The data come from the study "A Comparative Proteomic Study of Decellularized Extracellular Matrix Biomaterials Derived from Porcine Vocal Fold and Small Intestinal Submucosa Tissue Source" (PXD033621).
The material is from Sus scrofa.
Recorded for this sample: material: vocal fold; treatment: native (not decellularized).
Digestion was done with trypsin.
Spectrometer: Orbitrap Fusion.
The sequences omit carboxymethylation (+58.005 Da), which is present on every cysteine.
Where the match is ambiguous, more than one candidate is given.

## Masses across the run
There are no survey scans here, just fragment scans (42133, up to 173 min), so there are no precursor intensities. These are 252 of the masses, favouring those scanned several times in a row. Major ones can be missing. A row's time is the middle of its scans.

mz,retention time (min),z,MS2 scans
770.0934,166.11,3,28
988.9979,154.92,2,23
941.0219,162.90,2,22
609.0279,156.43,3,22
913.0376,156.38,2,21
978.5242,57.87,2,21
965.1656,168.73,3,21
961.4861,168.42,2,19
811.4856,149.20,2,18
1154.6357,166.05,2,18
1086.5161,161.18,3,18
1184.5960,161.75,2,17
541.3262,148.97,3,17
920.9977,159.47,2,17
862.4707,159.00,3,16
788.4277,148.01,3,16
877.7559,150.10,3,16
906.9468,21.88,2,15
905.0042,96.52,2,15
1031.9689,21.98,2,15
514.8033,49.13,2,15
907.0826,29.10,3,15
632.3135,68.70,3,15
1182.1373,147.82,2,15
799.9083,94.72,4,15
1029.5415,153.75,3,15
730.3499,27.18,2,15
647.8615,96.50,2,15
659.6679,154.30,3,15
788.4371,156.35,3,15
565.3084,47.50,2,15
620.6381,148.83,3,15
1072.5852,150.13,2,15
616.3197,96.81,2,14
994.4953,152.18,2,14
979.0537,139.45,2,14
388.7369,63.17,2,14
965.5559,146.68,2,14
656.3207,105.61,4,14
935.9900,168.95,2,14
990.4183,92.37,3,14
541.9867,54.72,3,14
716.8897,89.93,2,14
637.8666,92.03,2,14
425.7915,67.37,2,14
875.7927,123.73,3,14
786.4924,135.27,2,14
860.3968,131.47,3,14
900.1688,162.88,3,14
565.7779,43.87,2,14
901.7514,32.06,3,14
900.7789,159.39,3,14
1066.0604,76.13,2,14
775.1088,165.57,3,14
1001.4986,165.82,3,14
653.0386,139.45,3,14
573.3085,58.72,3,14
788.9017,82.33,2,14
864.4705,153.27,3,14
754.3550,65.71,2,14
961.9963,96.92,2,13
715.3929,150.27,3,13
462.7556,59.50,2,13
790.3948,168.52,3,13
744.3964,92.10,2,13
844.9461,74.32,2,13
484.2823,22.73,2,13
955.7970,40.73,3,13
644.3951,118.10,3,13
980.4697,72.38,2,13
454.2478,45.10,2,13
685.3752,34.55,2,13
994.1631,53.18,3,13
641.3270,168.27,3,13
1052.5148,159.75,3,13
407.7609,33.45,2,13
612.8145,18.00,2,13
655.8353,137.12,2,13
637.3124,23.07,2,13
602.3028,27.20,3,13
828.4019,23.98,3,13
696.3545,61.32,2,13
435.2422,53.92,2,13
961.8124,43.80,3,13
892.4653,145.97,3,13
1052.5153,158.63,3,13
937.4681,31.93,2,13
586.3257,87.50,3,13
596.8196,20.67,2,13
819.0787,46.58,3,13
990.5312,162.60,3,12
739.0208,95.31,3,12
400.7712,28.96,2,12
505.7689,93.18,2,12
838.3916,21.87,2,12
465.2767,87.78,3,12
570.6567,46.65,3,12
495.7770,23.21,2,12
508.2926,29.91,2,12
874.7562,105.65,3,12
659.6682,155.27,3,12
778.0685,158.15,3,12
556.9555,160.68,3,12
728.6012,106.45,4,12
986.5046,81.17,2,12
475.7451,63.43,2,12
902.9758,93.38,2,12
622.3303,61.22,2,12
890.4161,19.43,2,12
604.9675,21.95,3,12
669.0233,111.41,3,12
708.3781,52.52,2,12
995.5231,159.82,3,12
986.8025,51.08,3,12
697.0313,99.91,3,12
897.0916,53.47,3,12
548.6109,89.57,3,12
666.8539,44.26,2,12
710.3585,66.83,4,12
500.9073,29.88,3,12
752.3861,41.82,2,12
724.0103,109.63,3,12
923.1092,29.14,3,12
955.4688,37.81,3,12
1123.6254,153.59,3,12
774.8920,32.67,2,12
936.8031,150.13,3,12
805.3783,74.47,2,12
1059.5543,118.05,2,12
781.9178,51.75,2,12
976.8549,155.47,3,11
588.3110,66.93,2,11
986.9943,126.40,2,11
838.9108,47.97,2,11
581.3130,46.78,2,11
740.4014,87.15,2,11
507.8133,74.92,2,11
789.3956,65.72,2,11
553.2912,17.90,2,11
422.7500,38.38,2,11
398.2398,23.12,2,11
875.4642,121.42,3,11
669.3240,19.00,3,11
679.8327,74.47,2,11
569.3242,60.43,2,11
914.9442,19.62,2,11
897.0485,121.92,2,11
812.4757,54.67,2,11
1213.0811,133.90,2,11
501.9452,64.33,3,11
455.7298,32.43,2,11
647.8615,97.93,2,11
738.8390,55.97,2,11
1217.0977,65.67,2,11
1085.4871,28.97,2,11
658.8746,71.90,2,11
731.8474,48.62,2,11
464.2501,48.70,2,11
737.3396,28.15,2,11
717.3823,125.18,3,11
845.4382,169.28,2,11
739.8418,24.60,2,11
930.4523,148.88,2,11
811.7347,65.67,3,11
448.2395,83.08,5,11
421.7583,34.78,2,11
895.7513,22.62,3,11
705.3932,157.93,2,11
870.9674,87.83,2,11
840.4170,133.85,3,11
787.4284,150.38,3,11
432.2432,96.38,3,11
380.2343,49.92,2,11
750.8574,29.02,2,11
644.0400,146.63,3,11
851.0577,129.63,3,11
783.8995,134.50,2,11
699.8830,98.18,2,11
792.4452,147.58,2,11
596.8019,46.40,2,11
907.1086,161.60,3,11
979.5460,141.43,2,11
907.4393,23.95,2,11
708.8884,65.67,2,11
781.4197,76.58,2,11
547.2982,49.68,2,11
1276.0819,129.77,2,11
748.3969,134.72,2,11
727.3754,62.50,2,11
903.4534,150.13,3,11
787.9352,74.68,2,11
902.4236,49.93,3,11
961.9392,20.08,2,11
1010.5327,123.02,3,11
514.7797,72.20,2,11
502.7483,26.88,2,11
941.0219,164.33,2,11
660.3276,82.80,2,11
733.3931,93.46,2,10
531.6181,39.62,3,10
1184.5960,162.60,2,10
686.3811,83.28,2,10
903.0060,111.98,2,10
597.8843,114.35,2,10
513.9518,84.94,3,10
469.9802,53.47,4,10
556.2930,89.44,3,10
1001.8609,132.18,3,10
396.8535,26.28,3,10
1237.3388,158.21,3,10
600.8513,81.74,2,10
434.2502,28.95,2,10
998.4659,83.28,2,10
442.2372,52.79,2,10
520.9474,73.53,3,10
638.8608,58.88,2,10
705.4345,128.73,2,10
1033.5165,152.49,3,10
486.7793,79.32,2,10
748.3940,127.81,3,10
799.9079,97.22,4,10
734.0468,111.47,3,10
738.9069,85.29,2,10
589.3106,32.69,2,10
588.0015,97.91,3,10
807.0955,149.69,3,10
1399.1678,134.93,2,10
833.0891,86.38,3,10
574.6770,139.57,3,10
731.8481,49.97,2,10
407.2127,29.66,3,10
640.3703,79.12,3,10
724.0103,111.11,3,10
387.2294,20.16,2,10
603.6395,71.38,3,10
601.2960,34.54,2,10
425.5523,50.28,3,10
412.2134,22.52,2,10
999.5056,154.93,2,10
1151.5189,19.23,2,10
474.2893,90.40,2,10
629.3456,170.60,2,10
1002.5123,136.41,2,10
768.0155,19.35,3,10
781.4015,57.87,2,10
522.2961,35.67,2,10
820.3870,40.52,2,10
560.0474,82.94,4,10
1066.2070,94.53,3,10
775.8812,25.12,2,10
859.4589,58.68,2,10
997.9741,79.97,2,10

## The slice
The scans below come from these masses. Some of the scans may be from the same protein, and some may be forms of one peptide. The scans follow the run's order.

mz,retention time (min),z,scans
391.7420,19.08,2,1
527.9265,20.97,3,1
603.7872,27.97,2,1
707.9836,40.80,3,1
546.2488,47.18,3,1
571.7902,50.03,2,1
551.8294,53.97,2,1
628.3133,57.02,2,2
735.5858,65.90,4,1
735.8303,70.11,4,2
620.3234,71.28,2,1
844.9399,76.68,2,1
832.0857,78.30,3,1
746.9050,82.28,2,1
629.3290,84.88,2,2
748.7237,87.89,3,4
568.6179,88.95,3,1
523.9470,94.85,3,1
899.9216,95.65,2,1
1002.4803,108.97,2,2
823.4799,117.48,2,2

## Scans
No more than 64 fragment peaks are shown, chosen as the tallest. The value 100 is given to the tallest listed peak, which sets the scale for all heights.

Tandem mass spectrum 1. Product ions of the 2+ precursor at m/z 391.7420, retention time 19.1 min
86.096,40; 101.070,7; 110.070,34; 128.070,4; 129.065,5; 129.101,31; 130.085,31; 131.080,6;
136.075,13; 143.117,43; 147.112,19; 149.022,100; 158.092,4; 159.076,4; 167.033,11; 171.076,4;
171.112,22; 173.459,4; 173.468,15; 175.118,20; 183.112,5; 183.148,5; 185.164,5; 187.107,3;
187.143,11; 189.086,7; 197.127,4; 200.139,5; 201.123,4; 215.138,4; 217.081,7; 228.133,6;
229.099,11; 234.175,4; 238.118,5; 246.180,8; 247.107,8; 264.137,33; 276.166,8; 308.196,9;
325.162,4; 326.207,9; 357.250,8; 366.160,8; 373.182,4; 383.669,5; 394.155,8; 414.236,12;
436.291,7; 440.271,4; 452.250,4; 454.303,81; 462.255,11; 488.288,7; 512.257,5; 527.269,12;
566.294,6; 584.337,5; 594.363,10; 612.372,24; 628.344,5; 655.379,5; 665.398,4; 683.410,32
Candidates, best first:
#1 VAGTPPIK	almost certain
Peak labels: 86.096: L/I immonium; 129.101: y1-H2O; 130.085: y1-NH3; 143.117: a2; 147.112: y1; 171.112: b2; 200.139: a3; 228.133: b3; 308.196: internal PPI; 357.250: y3; 436.291: y4-H2O; 454.303: y4; 594.363: y6-H2O; 612.372: y6; 665.398: y7-H2O; 683.410: y7

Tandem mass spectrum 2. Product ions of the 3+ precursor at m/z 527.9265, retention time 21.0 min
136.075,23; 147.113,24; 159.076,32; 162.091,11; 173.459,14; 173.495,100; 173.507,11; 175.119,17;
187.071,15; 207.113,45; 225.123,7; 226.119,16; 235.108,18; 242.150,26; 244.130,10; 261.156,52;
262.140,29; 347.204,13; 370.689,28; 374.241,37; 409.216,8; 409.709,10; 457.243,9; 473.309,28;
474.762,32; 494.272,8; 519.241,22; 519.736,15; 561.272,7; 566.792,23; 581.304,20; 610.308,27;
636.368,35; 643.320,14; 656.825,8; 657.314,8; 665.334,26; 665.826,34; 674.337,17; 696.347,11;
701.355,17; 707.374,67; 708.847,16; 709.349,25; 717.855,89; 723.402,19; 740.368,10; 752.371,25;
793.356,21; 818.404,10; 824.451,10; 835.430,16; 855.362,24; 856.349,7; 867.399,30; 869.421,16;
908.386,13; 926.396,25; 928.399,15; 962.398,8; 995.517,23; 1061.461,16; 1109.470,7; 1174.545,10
Candidates, best first:
#1 FSQSHGNTSYVINK	almost certain
Peak labels: 136.075: Y immonium; 147.113: y1; 207.113: a2; 235.108: b2; 244.130: y2-NH3; 261.156: y2; 374.241: y3; 473.309: y4; 566.792: y10++; 610.308: y11++; 636.368: y5; 665.334: y12-H2O++; 665.826: y12-NH3++; 674.337: y12++; 708.847: y13-H2O++; 709.349: y13-H2O++ iso1; 717.855: y13++; 723.402: y6; 824.451: y7; 928.399: b9-H2O; 995.517: y9; 1109.470: b10

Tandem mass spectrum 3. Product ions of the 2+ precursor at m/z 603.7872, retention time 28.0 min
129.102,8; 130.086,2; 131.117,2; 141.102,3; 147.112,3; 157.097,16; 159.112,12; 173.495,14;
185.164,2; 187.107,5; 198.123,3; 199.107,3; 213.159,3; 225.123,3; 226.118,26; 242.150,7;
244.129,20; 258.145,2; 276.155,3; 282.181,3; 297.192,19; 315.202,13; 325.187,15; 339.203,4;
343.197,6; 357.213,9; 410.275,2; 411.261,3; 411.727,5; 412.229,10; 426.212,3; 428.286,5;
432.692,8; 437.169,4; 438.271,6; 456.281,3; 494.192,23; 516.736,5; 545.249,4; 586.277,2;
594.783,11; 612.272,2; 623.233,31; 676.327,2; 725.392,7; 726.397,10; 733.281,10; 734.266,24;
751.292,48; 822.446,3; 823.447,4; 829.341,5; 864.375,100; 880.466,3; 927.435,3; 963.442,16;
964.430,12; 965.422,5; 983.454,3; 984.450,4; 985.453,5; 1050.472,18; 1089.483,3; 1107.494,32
Candidates, best first:
#1 VGSVLQEGCEK	almost certain
Peak labels: 129.102: a2; 130.086: y1-NH3; 147.112: y1; 157.097: b2; 159.112: internal SV-CO; 185.164: internal VL-CO; 187.107: internal SV; 213.159: internal VL; 226.118: b3-H2O; 242.150: internal LQ; 244.129: b3; 258.145: y2-H2O; 276.155: y2; 315.202: a4; 325.187: b4-H2O; 343.197: b4; 357.213: internal GSVL; 428.286: a5; 432.692: y7++; 437.169: y3; 438.271: b5-H2O; 456.281: b5; 494.192: y4; 516.736: y9-H2O++; 545.249: y10-H2O++; 594.783: parent-H2O++; 623.233: y5; 733.281: y6-H2O; 734.266: y6-NH3; 751.292: y6; 864.375: y7; 963.442: y8; 1050.472: y9; 1089.483: y10-H2O; 1107.494: y10

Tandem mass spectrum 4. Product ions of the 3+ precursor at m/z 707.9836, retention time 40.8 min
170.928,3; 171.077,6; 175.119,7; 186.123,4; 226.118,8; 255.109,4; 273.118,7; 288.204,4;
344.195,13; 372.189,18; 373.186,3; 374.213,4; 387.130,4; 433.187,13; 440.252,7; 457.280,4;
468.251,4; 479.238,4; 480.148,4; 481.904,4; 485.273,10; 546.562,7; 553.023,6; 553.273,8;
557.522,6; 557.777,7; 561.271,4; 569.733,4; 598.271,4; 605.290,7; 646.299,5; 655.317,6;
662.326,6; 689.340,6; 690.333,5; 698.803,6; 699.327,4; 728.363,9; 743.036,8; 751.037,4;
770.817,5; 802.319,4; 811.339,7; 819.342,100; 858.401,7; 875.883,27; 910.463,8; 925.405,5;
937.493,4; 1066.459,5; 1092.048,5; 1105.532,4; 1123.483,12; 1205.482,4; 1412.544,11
Candidates, best first:
#1 GTNVLPQCQGGSCVTKPCR	almost certain
Peak labels: 175.119: y1; 226.118: internal PQ; 255.109: b3-H2O; 273.118: b3; 344.195: a4; 372.189: b4; 387.130: internal PQC; 433.187: y3; 468.251: b5-NH3; 485.273: b5; 561.271: y4; 662.326: y5; 770.817: y13++; 819.342: y14++; 875.883: y15++; 925.405: y16++; 1066.459: y9; 1123.483: y10; 1412.544: y12

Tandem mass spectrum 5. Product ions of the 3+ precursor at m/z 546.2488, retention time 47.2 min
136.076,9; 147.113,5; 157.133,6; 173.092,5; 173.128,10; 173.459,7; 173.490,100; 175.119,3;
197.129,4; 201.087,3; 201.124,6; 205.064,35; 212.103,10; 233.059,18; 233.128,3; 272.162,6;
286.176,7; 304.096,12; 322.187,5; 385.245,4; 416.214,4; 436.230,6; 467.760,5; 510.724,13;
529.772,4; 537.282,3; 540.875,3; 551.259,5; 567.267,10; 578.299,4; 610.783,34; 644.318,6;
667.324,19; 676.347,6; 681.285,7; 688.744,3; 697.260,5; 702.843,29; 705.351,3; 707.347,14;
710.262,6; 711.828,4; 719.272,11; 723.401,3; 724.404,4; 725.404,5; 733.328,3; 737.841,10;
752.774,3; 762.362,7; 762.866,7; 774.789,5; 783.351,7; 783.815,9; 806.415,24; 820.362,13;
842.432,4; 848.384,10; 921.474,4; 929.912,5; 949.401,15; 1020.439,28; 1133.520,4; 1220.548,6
Candidates, best first:
#1 ACALSIAESCRPGDK	almost certain
Peak labels: 147.113: y1; 173.092: internal AE-CO; 173.128: internal LS-CO; 201.087: internal AE; 201.124: internal LS; 205.064: a2; 233.059: b2; 272.162: internal ALS; 304.096: b3; 385.245: internal ALSI; 416.214: y4; 510.724: y9++; 567.267: y10++; 610.783: y11++; 667.324: y12++; 702.843: y13++; 733.328: y6; 783.351: y14++; 820.362: y7; 949.401: y8; 1020.439: y9; 1133.520: y10; 1220.548: y11

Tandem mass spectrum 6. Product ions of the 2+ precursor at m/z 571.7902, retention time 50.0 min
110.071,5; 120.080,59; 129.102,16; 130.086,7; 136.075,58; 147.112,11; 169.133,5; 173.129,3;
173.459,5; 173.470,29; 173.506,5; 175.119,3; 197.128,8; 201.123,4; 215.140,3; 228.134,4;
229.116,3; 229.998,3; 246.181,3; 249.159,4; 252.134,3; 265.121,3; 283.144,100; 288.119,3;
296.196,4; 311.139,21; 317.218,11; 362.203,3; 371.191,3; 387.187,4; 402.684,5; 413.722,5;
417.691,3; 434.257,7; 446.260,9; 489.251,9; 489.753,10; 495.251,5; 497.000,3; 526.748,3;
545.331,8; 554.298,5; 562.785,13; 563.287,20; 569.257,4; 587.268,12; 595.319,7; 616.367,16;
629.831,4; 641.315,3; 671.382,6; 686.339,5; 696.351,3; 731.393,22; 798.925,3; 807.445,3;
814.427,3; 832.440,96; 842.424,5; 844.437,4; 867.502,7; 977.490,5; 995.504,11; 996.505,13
Candidates, best first:
#1 FYTDAVEAVK	almost certain
Peak labels: 120.080: F immonium; 129.102: y1-H2O; 130.086: y1-NH3; 136.075: Y immonium; 147.112: y1; 246.181: y2; 283.144: a2; 288.119: internal TDA; 311.139: b2; 317.218: y3; 371.191: internal AVEA; 387.187: internal TDAV; 446.260: y4; 489.251: y9-H2O++; 489.753: y9-H2O++ iso1; 545.331: y5; 562.785: parent-H2O++; 616.367: y6; 731.393: y7; 814.427: y8-H2O; 832.440: y8; 977.490: y9-H2O; 995.504: y9; 996.505: y9 iso1

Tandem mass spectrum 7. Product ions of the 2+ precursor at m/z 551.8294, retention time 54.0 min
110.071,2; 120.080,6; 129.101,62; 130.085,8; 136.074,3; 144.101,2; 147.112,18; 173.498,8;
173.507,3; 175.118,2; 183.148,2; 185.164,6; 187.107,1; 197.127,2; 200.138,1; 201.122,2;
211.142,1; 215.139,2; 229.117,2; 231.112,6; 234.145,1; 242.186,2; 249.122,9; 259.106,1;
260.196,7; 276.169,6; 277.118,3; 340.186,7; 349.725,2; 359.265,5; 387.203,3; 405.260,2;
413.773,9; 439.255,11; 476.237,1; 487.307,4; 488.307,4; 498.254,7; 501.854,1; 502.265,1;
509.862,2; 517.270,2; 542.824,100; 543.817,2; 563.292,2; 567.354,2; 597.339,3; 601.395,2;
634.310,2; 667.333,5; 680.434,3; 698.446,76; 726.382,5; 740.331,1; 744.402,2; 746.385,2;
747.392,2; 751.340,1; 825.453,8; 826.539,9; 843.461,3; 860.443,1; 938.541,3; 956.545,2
Candidates, best first:
#1 EFKPIEVLK	almost certain
Peak labels: 120.080: F immonium; 129.101: y1-H2O; 130.085: y1-NH3; 147.112: y1; 183.148: internal PI-CO; 201.122: internal EV-CO; 211.142: internal PI; 229.117: internal EV; 242.186: y2-H2O; 249.122: a2; 259.106: b2-H2O; 260.196: y2; 276.169: internal FK; 277.118: b2; 340.186: internal PIE; 349.725: y6++; 359.265: y3; 387.203: b3-H2O; 405.260: y7-NH3++; 413.773: y7++; 439.255: internal PIEV; 487.307: y8++; 488.307: y4; 502.265: b4; 542.824: parent-H2O++; 597.339: b5-H2O; 601.395: y5; 680.434: y6-H2O; 698.446: y6; 726.382: b6-H2O; 825.453: b7-H2O; 826.539: y7; 843.461: b7; 938.541: b8-H2O; 956.545: b8

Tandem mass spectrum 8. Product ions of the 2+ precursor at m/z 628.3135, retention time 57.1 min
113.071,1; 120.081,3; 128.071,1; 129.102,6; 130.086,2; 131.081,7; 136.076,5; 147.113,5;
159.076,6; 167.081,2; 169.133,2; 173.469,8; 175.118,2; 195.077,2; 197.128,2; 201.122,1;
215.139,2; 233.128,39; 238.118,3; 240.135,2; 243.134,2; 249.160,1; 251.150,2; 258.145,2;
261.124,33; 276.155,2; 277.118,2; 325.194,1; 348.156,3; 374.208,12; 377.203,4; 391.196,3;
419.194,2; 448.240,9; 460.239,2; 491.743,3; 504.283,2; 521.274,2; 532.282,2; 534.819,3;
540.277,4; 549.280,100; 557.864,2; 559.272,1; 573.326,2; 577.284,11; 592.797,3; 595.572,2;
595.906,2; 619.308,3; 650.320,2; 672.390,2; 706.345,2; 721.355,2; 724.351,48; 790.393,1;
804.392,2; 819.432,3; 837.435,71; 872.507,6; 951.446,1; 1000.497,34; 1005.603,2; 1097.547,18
Candidates, best first:
#1 ASPYLFEATEK	almost certain
Peak labels: 120.081: F immonium; 129.102: y1-H2O; 130.086: y1-NH3; 131.081: a2; 136.076: Y immonium; 147.113: y1; 159.076: b2; 233.128: internal PY-CO; 238.118: b3-H2O; 258.145: y2-H2O; 261.124: internal PY; 276.155: y2; 277.118: internal FE; 348.156: internal SPY; 374.208: internal PYL; 377.203: y3; 391.196: a4; 419.194: b4; 448.240: y4; 491.743: y8-H2O++; 504.283: a5; 521.274: internal PYLF; 532.282: b5; 540.277: y9-H2O++; 549.280: y9++; 559.272: y5-H2O; 577.284: y5; 592.797: y10++; 619.308: parent-H2O++; 650.320: internal PYLFE; 706.345: y6-H2O; 721.355: internal PYLFEA; 724.351: y6; 819.432: y7-H2O; 837.435: y7; 1000.497: y8; 1097.547: y9

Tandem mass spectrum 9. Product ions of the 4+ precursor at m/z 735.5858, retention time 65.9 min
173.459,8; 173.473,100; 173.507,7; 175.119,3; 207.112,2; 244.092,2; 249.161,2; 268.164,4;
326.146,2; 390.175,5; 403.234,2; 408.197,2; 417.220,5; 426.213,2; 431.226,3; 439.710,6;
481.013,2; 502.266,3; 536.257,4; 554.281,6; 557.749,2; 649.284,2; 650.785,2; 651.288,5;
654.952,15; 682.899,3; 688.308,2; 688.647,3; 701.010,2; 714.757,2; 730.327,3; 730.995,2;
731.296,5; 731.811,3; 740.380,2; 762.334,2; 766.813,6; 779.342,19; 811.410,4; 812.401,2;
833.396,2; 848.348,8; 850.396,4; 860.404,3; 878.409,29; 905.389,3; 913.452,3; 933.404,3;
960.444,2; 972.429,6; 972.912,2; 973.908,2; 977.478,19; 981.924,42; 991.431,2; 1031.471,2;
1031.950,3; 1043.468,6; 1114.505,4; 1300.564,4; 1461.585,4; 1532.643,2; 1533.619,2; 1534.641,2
Candidates, best first:
#1 HVNGQDQVVPGLYACGEAACASVHGANR	almost certain
Peak labels: 175.119: y1; 244.092: internal QD; 268.164: internal PGL; 326.146: b6++; 390.175: b7++; 408.197: b4; 417.220: y4; 431.226: internal PGLY; 439.710: b8++; 502.266: internal PGLYA; 536.257: b5; 554.281: y5; 650.785: y13++; 651.288: b6; 654.952: y19+++; 731.296: y14++; 740.380: y7; 766.813: y15++; 779.342: b7; 811.410: y8; 848.348: y16++; 860.404: b8-H2O; 878.409: b8; 933.404: y18++; 960.444: b9-NH3; 972.429: y9; 972.912: y19-H2O++; 977.478: b9; 981.924: y19++; 1043.468: y10; 1114.505: y11; 1300.564: y13; 1461.585: y14

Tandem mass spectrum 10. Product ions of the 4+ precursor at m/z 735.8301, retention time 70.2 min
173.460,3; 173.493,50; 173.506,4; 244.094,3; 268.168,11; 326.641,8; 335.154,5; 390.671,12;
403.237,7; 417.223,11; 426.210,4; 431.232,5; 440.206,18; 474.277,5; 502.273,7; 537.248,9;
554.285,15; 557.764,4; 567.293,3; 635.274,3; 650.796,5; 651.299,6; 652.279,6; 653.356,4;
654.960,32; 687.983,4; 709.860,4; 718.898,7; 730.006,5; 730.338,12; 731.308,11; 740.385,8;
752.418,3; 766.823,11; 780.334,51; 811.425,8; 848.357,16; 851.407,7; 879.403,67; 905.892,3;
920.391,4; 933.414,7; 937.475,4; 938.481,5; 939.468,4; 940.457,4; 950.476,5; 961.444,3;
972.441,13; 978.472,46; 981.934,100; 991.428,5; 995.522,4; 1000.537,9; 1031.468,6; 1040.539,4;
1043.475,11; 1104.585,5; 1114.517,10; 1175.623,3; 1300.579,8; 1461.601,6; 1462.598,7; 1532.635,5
Relative to scan 9, the neutral mass is about 0.98 Da heavier. Recurring here: that scan's y13++, y14, y14++, y15++, y16++, y18++, y19++ and y19+++. Moved by the same mass, divided by the ion's charge: scan 9's b6 to 652.279, b6++ to 326.641, b7 to 780.334, b7++ to 390.671, b8 to 879.403.
Candidates, best first:
#1 HVN[Deamidated]GQDQVVPGLYACGEAACASVHGANR	highly likely
Peak labels: 244.094: internal QD; 268.168: internal PGL; 326.641: b6++; 390.671: b7++; 417.223: y4; 431.232: internal PGLY; 440.206: b8++; 502.273: internal PGLYA; 537.248: b5; 554.285: y5; 557.764: y11++; 650.796: y13++; 651.299: y13++ iso1; 652.279: b6; 653.356: y6; 654.960: y19+++; 687.983: y20+++; 731.308: y14++; 740.385: y7; 766.823: y15++; 780.334: b7; 811.425: y8; 848.357: y16++; 851.407: a8; 879.403: b8; 933.414: y18++; 950.476: a9; 961.444: b9-NH3; 972.441: y9; 978.472: b9; 981.934: y19++; 1031.468: y20++; 1043.475: y10; 1114.517: y11; 1300.579: y13; 1461.601: y14; 1462.598: y14 iso1; 1532.635: y15

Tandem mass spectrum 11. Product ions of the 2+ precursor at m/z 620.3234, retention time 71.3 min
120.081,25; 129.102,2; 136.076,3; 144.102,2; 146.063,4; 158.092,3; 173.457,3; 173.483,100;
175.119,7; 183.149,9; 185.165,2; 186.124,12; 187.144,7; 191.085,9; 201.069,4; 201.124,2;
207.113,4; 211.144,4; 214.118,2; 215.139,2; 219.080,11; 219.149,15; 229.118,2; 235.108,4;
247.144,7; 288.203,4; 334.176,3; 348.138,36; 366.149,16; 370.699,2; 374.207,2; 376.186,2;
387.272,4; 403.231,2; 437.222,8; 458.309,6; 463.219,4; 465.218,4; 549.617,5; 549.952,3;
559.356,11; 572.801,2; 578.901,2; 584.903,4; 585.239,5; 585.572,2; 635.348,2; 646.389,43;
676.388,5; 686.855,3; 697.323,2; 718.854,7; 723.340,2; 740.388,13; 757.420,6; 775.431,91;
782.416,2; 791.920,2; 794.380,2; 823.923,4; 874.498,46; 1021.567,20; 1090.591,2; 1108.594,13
Candidates, best first:
#1 MSFVESTAVLR	almost certain
Peak labels: 120.081: F immonium; 158.092: y1-NH3; 175.119: y1; 191.085: a2; 201.069: b2-H2O; 201.124: internal VE-CO; 207.113: internal SF-CO; 219.080: b2; 219.149: internal FV-CO; 229.118: internal VE; 235.108: internal SF; 247.144: internal FV; 288.203: y2; 334.176: internal SFV; 348.138: b3-H2O; 366.149: b3; 376.186: internal FVE; 387.272: y3; 437.222: a4; 458.309: y4; 463.219: internal SFVE; 465.218: b4; 559.356: y5; 646.389: y6; 757.420: y7-H2O; 775.431: y7; 874.498: y8; 1021.567: y9; 1090.591: y10-H2O; 1108.594: y10

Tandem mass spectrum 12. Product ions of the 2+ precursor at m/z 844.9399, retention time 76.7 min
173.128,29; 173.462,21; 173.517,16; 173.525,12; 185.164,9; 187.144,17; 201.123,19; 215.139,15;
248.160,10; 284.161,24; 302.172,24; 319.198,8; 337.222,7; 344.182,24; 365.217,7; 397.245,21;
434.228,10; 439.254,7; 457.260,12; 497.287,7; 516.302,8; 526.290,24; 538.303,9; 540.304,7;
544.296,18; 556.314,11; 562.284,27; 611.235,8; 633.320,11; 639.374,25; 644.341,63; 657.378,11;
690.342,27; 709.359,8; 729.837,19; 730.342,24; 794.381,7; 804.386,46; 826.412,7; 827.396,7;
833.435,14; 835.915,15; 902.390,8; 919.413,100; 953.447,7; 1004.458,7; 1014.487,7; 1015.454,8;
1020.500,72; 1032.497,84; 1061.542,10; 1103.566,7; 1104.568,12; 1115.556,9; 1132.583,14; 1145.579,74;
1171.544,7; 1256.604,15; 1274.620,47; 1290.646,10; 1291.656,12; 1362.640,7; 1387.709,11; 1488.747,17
Candidates, best first:
#1 TVTLELLDNGAGADATK	almost certain
Peak labels: 173.128: a2; 187.144: internal TL-CO; 201.123: b2; 215.139: internal TL; 248.160: y2; 284.161: b3-H2O; 302.172: b3; 319.198: y3; 344.182: internal TLE; 397.245: b4-H2O; 434.228: y4; 516.302: a5; 526.290: b5-H2O; 544.296: b5; 562.284: y6; 633.320: y7; 639.374: b6-H2O; 657.378: b6; 690.342: y8; 804.386: y9; 902.390: y10-NH3; 919.413: y10; 1014.487: y11-H2O; 1032.497: y11; 1145.579: y12; 1256.604: y13-H2O; 1274.620: y13; 1387.709: y14; 1488.747: y15

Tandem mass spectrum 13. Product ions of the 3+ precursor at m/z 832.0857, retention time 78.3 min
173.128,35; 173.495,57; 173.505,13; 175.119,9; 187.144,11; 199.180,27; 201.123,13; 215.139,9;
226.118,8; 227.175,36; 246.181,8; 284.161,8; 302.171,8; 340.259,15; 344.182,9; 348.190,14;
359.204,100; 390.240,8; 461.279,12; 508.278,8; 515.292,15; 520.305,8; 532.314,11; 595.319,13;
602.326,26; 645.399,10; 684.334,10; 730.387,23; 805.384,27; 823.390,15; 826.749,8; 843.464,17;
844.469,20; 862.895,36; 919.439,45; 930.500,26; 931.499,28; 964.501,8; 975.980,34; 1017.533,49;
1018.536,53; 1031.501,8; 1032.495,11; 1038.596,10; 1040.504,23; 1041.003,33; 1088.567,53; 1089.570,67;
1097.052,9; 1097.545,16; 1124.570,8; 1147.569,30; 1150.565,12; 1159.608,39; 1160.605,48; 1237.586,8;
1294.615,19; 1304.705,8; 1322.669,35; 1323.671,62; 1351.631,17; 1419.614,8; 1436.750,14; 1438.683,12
Relative to scan 12, the neutral mass is about 805.37 Da heavier. The peaks in common include that scan's b2 and b3. Moved by the same mass: that scan's y3 to 1124.570 (y10 here), y7 to 1438.683 (y14 here).
Candidates, best first:
#1 TVTLELLDNGAGADATKNDGIYSR	almost certain
Peak labels: 173.128: a2; 175.119: y1; 201.123: b2; 284.161: b3-H2O; 302.171: b3; 344.182: internal TLE; 595.319: y5; 684.334: y13++; 805.384: y16++; 862.895: y17++; 919.439: y18++; 975.980: y19++; 1031.501: y20-H2O++; 1040.504: y20++; 1041.003: y20++ iso1; 1097.052: y21++; 1097.545: y21++ iso1; 1124.570: y10; 1147.569: y22++; 1438.683: y14
Likely also present: LLIYAASSLQSGVPSR, charge 2, m/z 831.46; its peaks: 227.175: b2; 340.259: b3; 359.204: y3; 515.292: y5; 602.326: y6; 645.399: b6; 730.387: y7; 843.464: y8; 930.500: y9; 1017.533: y10; 1088.567: y11; 1159.608: y12; 1322.669: y13

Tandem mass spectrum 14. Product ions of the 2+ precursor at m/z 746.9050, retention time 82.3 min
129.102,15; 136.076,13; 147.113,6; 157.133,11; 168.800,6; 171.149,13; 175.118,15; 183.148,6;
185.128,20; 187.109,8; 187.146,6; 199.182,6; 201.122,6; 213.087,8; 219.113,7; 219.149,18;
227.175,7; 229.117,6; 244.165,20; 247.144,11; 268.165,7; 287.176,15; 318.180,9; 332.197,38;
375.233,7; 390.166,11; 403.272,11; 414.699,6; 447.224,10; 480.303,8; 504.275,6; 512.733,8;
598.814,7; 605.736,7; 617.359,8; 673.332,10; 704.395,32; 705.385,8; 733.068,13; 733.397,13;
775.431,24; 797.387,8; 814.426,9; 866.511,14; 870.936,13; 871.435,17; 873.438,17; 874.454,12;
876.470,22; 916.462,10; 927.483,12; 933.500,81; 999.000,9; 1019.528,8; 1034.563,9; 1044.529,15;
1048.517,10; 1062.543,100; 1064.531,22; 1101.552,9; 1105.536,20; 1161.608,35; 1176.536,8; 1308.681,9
Candidates, best first:
#1 IAFVEGTASLEISR	almost certain
Peak labels: 157.133: a2; 175.118: y1; 185.128: b2; 201.122: internal SL; 219.113: internal AF; 219.149: internal FV-CO; 229.117: internal VE; 247.144: internal FV; 318.180: internal AFV; 332.197: b3; 375.233: y3; 447.224: internal AFVE; 504.275: y4; 617.359: y5; 704.395: y6; 775.431: y7; 876.470: y8; 916.462: y9-NH3; 933.500: y9; 1044.529: y10-H2O; 1062.543: y10; 1161.608: y11; 1308.681: y12

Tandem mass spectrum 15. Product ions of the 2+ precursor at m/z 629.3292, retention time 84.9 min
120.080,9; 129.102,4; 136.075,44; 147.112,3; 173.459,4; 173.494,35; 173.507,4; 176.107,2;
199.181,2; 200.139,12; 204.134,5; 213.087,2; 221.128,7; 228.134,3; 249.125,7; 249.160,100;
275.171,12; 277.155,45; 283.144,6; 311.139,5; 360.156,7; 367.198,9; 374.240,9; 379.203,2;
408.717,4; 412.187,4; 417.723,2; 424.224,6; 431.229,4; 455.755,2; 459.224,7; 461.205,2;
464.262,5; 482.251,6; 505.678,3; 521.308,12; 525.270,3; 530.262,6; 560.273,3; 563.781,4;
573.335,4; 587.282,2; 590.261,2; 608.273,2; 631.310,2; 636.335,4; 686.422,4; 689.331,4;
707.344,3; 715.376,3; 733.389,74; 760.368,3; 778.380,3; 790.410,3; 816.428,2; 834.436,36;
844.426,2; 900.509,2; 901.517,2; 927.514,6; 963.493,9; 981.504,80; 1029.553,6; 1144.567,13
Candidates, best first:
#1 IYFTPDFVAGK	almost certain
Peak labels: 120.080: F immonium; 129.102: y1-H2O; 136.075: Y immonium; 147.112: y1; 204.134: y2; 213.087: internal PD; 221.128: internal FT-CO; 228.134: internal VAG; 249.125: internal FT; 249.160: a2; 275.171: y3; 277.155: b2; 283.144: internal YF-CO; 311.139: internal YF; 360.156: internal PDF; 367.198: y7++; 374.240: y4; 408.717: y8-H2O++; 412.187: internal YFT; 417.723: y8++; 424.224: b3; 459.224: internal PDFV; 461.205: internal FTPD; 482.251: y9-H2O++; 521.308: y5; 525.270: b4; 530.262: internal PDFVA; 563.781: y10-H2O++; 587.282: internal PDFVAG; 636.335: y6; 715.376: y7-H2O; 733.389: y7; 816.428: y8-H2O; 834.436: y8; 963.493: y9-H2O; 981.504: y9; 1144.567: y10

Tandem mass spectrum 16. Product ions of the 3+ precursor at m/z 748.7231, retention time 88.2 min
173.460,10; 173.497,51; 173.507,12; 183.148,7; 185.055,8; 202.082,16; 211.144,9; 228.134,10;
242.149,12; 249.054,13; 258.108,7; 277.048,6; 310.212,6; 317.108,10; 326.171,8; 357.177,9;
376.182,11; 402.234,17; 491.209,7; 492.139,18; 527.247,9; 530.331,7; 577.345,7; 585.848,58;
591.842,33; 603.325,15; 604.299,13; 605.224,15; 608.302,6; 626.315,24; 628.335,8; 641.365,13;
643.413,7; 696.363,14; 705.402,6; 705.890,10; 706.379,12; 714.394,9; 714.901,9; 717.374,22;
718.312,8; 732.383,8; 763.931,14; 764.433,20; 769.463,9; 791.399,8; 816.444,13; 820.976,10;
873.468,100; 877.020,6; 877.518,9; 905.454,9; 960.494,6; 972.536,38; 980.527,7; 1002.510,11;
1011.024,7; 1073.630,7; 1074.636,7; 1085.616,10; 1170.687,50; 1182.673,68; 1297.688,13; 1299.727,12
Candidates, best first:
#1 DCSGALIVQEPPSFVIKPASK	almost certain
Peak labels: 242.149: internal GAL; 249.054: a2; 277.048: b2; 357.177: internal VQE; 402.234: y4; 492.139: b5; 530.331: y5; 585.848: y11++; 605.224: b6; 641.365: y12-H2O++; 643.413: y6; 705.890: y13-NH3++; 714.394: y13++; 714.901: y13++ iso1; 718.312: b7; 763.931: y14++; 764.433: y14++ iso1; 877.020: y16++; 877.518: y16++ iso1; 1073.630: y10; 1074.636: y10 iso1; 1170.687: y11; 1299.727: y12

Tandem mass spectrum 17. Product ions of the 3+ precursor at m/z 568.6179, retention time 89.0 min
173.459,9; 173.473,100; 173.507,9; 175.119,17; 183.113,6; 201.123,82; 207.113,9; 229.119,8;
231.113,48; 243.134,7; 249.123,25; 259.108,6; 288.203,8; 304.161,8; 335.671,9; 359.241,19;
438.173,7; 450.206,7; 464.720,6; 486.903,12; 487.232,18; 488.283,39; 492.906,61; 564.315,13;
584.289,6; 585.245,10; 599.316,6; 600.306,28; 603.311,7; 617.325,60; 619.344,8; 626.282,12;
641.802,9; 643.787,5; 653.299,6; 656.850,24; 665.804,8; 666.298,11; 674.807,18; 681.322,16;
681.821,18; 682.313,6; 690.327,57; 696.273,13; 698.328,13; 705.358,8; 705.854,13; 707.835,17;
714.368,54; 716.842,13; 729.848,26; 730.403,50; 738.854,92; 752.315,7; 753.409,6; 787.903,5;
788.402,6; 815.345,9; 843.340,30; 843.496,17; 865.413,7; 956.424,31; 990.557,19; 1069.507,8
Candidates, best first:
#1 EFN[Deamidated]GQHFILEEAIR	almost certain
Peak labels: 175.119: y1; 249.123: a2; 259.108: b2-H2O; 288.203: y2; 359.241: y3; 438.173: internal N[Deamidated]GQH; 488.283: y4; 564.315: y9++; 599.316: y5-H2O; 617.325: y5; 619.344: y10-H2O++; 656.850: y11++; 696.273: b6-H2O; 705.358: y12-H2O++; 705.854: y12-NH3++; 714.368: y12++; 730.403: y6; 787.903: y13++; 788.402: y13++ iso1; 843.340: b7-H2O; 843.496: y7; 956.424: b8-H2O; 990.557: y8; 1069.507: b9-H2O

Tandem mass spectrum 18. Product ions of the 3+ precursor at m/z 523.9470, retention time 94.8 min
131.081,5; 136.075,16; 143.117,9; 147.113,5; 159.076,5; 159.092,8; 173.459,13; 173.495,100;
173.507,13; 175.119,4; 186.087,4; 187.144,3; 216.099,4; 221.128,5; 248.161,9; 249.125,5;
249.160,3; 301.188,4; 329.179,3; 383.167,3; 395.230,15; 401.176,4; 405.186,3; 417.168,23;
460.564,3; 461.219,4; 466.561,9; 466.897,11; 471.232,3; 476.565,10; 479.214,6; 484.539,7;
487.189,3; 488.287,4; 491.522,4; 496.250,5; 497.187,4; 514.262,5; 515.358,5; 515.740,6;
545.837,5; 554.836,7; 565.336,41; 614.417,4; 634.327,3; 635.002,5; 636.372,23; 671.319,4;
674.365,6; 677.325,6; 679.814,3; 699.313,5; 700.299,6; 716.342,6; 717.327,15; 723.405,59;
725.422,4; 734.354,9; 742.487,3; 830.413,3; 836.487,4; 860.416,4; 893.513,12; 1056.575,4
Candidates, best first:
#1 ANNTLYGLSAGIFTK	almost certain
Peak labels: 131.081: internal SA-CO; 136.075: Y immonium; 147.113: y1; 159.076: internal SA; 186.087: b2; 216.099: internal NT; 221.128: internal FT-CO; 248.161: y2; 249.125: internal FT; 383.167: b4-H2O; 395.230: y3; 401.176: b4; 496.250: b5-H2O; 514.262: b5; 565.336: y5; 636.372: y6; 677.325: b6; 716.342: b7-H2O; 717.327: b7-NH3; 723.405: y7; 734.354: b7; 830.413: b8-NH3; 836.487: y8; 893.513: y9; 1056.575: y10

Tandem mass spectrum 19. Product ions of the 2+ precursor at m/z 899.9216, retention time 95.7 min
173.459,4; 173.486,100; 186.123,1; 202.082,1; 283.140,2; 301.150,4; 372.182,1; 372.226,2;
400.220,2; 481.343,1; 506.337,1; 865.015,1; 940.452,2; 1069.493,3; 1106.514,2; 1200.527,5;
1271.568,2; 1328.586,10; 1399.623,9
Candidates, best first:
#1 VSNVAGAMECSADLFVK	almost certain
Peak labels: 283.140: b3-H2O; 301.150: b3; 372.226: a4; 400.220: b4; 506.337: y4; 940.452: y8; 1069.493: y9; 1200.527: y10; 1271.568: y11; 1328.586: y12; 1399.623: y13

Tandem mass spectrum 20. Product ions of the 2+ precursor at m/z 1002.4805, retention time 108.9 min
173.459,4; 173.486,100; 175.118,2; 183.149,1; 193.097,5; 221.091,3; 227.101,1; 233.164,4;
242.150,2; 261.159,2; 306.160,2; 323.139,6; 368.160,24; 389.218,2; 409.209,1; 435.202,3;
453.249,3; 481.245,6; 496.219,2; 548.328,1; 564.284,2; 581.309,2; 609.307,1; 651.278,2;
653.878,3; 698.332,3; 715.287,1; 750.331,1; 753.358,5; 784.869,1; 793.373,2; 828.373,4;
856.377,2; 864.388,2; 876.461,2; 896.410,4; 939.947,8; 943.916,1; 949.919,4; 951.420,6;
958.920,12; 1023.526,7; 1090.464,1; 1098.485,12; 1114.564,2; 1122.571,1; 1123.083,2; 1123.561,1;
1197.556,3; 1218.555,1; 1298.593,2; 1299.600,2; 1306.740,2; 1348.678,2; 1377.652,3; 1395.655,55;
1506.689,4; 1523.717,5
Candidates, best first:
#1 GYFIQPTVFSNVTDEMR	almost certain
Peak labels: 175.118: y1; 193.097: a2; 221.091: b2; 233.164: internal FI-CO; 242.150: internal IQ; 261.159: internal FI; 306.160: y2; 368.160: b3; 389.218: internal FIQ; 435.202: y3; 453.249: a4; 481.245: b4; 581.309: a5; 609.307: b5; 651.278: y5; 698.332: y12++; 753.358: y13-H2O++; 864.388: y7; 951.420: y8; 1098.485: y9; 1122.571: b10-H2O; 1197.556: y10; 1298.593: y11; 1299.600: y11 iso1; 1377.652: y12-H2O; 1395.655: y12; 1506.689: y13-NH3; 1523.717: y13

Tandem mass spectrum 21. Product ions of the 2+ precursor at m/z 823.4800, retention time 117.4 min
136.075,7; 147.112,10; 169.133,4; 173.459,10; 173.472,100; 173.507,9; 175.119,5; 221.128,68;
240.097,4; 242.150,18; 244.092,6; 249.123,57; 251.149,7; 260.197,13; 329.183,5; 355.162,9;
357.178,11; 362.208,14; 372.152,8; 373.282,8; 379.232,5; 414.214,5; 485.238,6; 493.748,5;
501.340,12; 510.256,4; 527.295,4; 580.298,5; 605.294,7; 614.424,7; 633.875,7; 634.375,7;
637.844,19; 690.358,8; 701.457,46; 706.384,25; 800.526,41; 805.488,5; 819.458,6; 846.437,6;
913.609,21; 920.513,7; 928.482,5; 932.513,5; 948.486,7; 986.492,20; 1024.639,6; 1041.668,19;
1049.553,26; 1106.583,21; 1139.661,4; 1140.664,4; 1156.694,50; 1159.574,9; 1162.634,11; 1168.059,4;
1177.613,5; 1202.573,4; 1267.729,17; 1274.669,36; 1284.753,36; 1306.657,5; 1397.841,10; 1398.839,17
Candidates, best first:
#1 TFIQDQLVSLQILK	almost certain
Peak labels: 147.112: y1; 221.128: a2; 242.150: internal IQ; 244.092: internal QD; 249.123: b2; 260.197: y2; 329.183: internal SLQ; 357.178: internal IQD; 362.208: b3; 372.152: internal QDQ; 373.282: y3; 485.238: internal IQDQ; 501.340: y4; 605.294: b5; 614.424: y5; 633.875: y11-H2O++; 634.375: y11-H2O++ iso1; 701.457: y6; 800.526: y7; 846.437: b7; 913.609: y8; 928.482: b8-NH3; 1024.639: y9-NH3; 1041.668: y9; 1139.661: y10-NH3; 1140.664: y10-NH3 iso1; 1156.694: y10; 1267.729: y11-NH3; 1284.753: y11; 1397.841: y12; 1398.839: y12 iso1
Likely also present: IHYLYLQNNFITELPVESFK, charge 3, m/z 823.43; its peaks: 251.149: b2; 414.214: b3; 510.256: y4; 527.295: b4; 690.358: b5; 819.458: y7; 1049.553: y9; 1162.634: y10; 1306.657: b10

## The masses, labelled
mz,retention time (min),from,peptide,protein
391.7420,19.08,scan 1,VAGTPPIK,Ig-like domain-containing protein (A0A5G2QM05)
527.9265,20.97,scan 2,FSQSHGNTSYVINK,Muscle-restricted coiled-coil protein (A0A8D0MW64)
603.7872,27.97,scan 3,VGSVLQEGCEK,SDHA
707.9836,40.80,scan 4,GTNVLPQCQGGSCVTKPCR,CLCA1
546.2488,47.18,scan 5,ACALSIAESCRPGDK,SDHA
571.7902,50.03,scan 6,FYTDAVEAVK,OXCT1
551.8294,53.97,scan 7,EFKPIEVLK,Ig-like domain-containing protein (A0A5G2QM05)
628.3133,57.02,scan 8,ASPYLFEATEK,CLCA1
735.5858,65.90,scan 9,HVNGQDQVVPGLYACGEAACASVHGANR,SDHA
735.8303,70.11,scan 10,HVN[Deamidated]GQDQVVPGLYACGEAACASVHGANR,SDHA
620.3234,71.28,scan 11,MSFVESTAVLR,Ig-like domain-containing protein (A0A5G2QM05)
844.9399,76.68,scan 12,TVTLELLDNGAGADATK,CLCA1
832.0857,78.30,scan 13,TVTLELLDNGAGADATKNDGIYSR,CLCA1
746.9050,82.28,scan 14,IAFVEGTASLEISR,Ig-like domain-containing protein (A0A5G2QM05)
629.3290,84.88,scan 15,IYFTPDFVAGK,CLCA1
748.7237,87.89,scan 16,DCSGALIVQEPPSFVIKPASK,Ig-like domain-containing protein (A0A5G2QM05)
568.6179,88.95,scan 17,EFN[Deamidated]GQHFILEEAIR,OXCT1
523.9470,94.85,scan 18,ANNTLYGLSAGIFTK,Aldehyde dehydrogenase 1A1 (A0A8D1TNV3)
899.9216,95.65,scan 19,VSNVAGAMECSADLFVK,Ig-like domain-containing protein (A0A5G2QM05)
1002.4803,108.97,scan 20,GYFIQPTVFSNVTDEMR,Aldehyde dehydrogenase 1A1 (A0A8D1TNV3)
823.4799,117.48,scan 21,TFIQDQLVSLQILK,Ig-like domain-containing protein (A0A5G2QM05)

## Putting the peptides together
- Scans 1, 7, 11, 14, 16, 19 and 21: 7 peptides of Ig-like domain-containing protein (A0A5G2QM05). These scans cover residues 120-133, 154-174, 239-255, 282-289, 307-317, 357-365 and 400-413 of its 545 residues.
- Scans 3, 5, 9 and 10: 3 peptides of Succinate dehydrogenase [ubiquinone] flavoprotein subunit, mitochondrial (SDHA, Q0QF01). These scans cover residues 424-451, 466-480 and 528-538 of its 664 residues.
- Scans 4, 8, 12, 13 and 15: 5 peptides of Calcium-activated chloride channel regulator 1 (CLCA1, Q9TUB5). These scans cover residues 60-70, 132-142, 193-211 and 639-662 of its 917 residues.
- Scans 6 and 17: 2 peptides of Succinyl-CoA:3-ketoacid coenzyme A transferase 1, mitochondrial (OXCT1, Q29551). These scans cover residues 42-51 and 191-204 of its 520 residues.
- Scans 18 and 20: 2 peptides of Aldehyde dehydrogenase 1A1 (A0A8D1TNV3). These scans cover residues 385-401 and 427-441 of its 507 residues.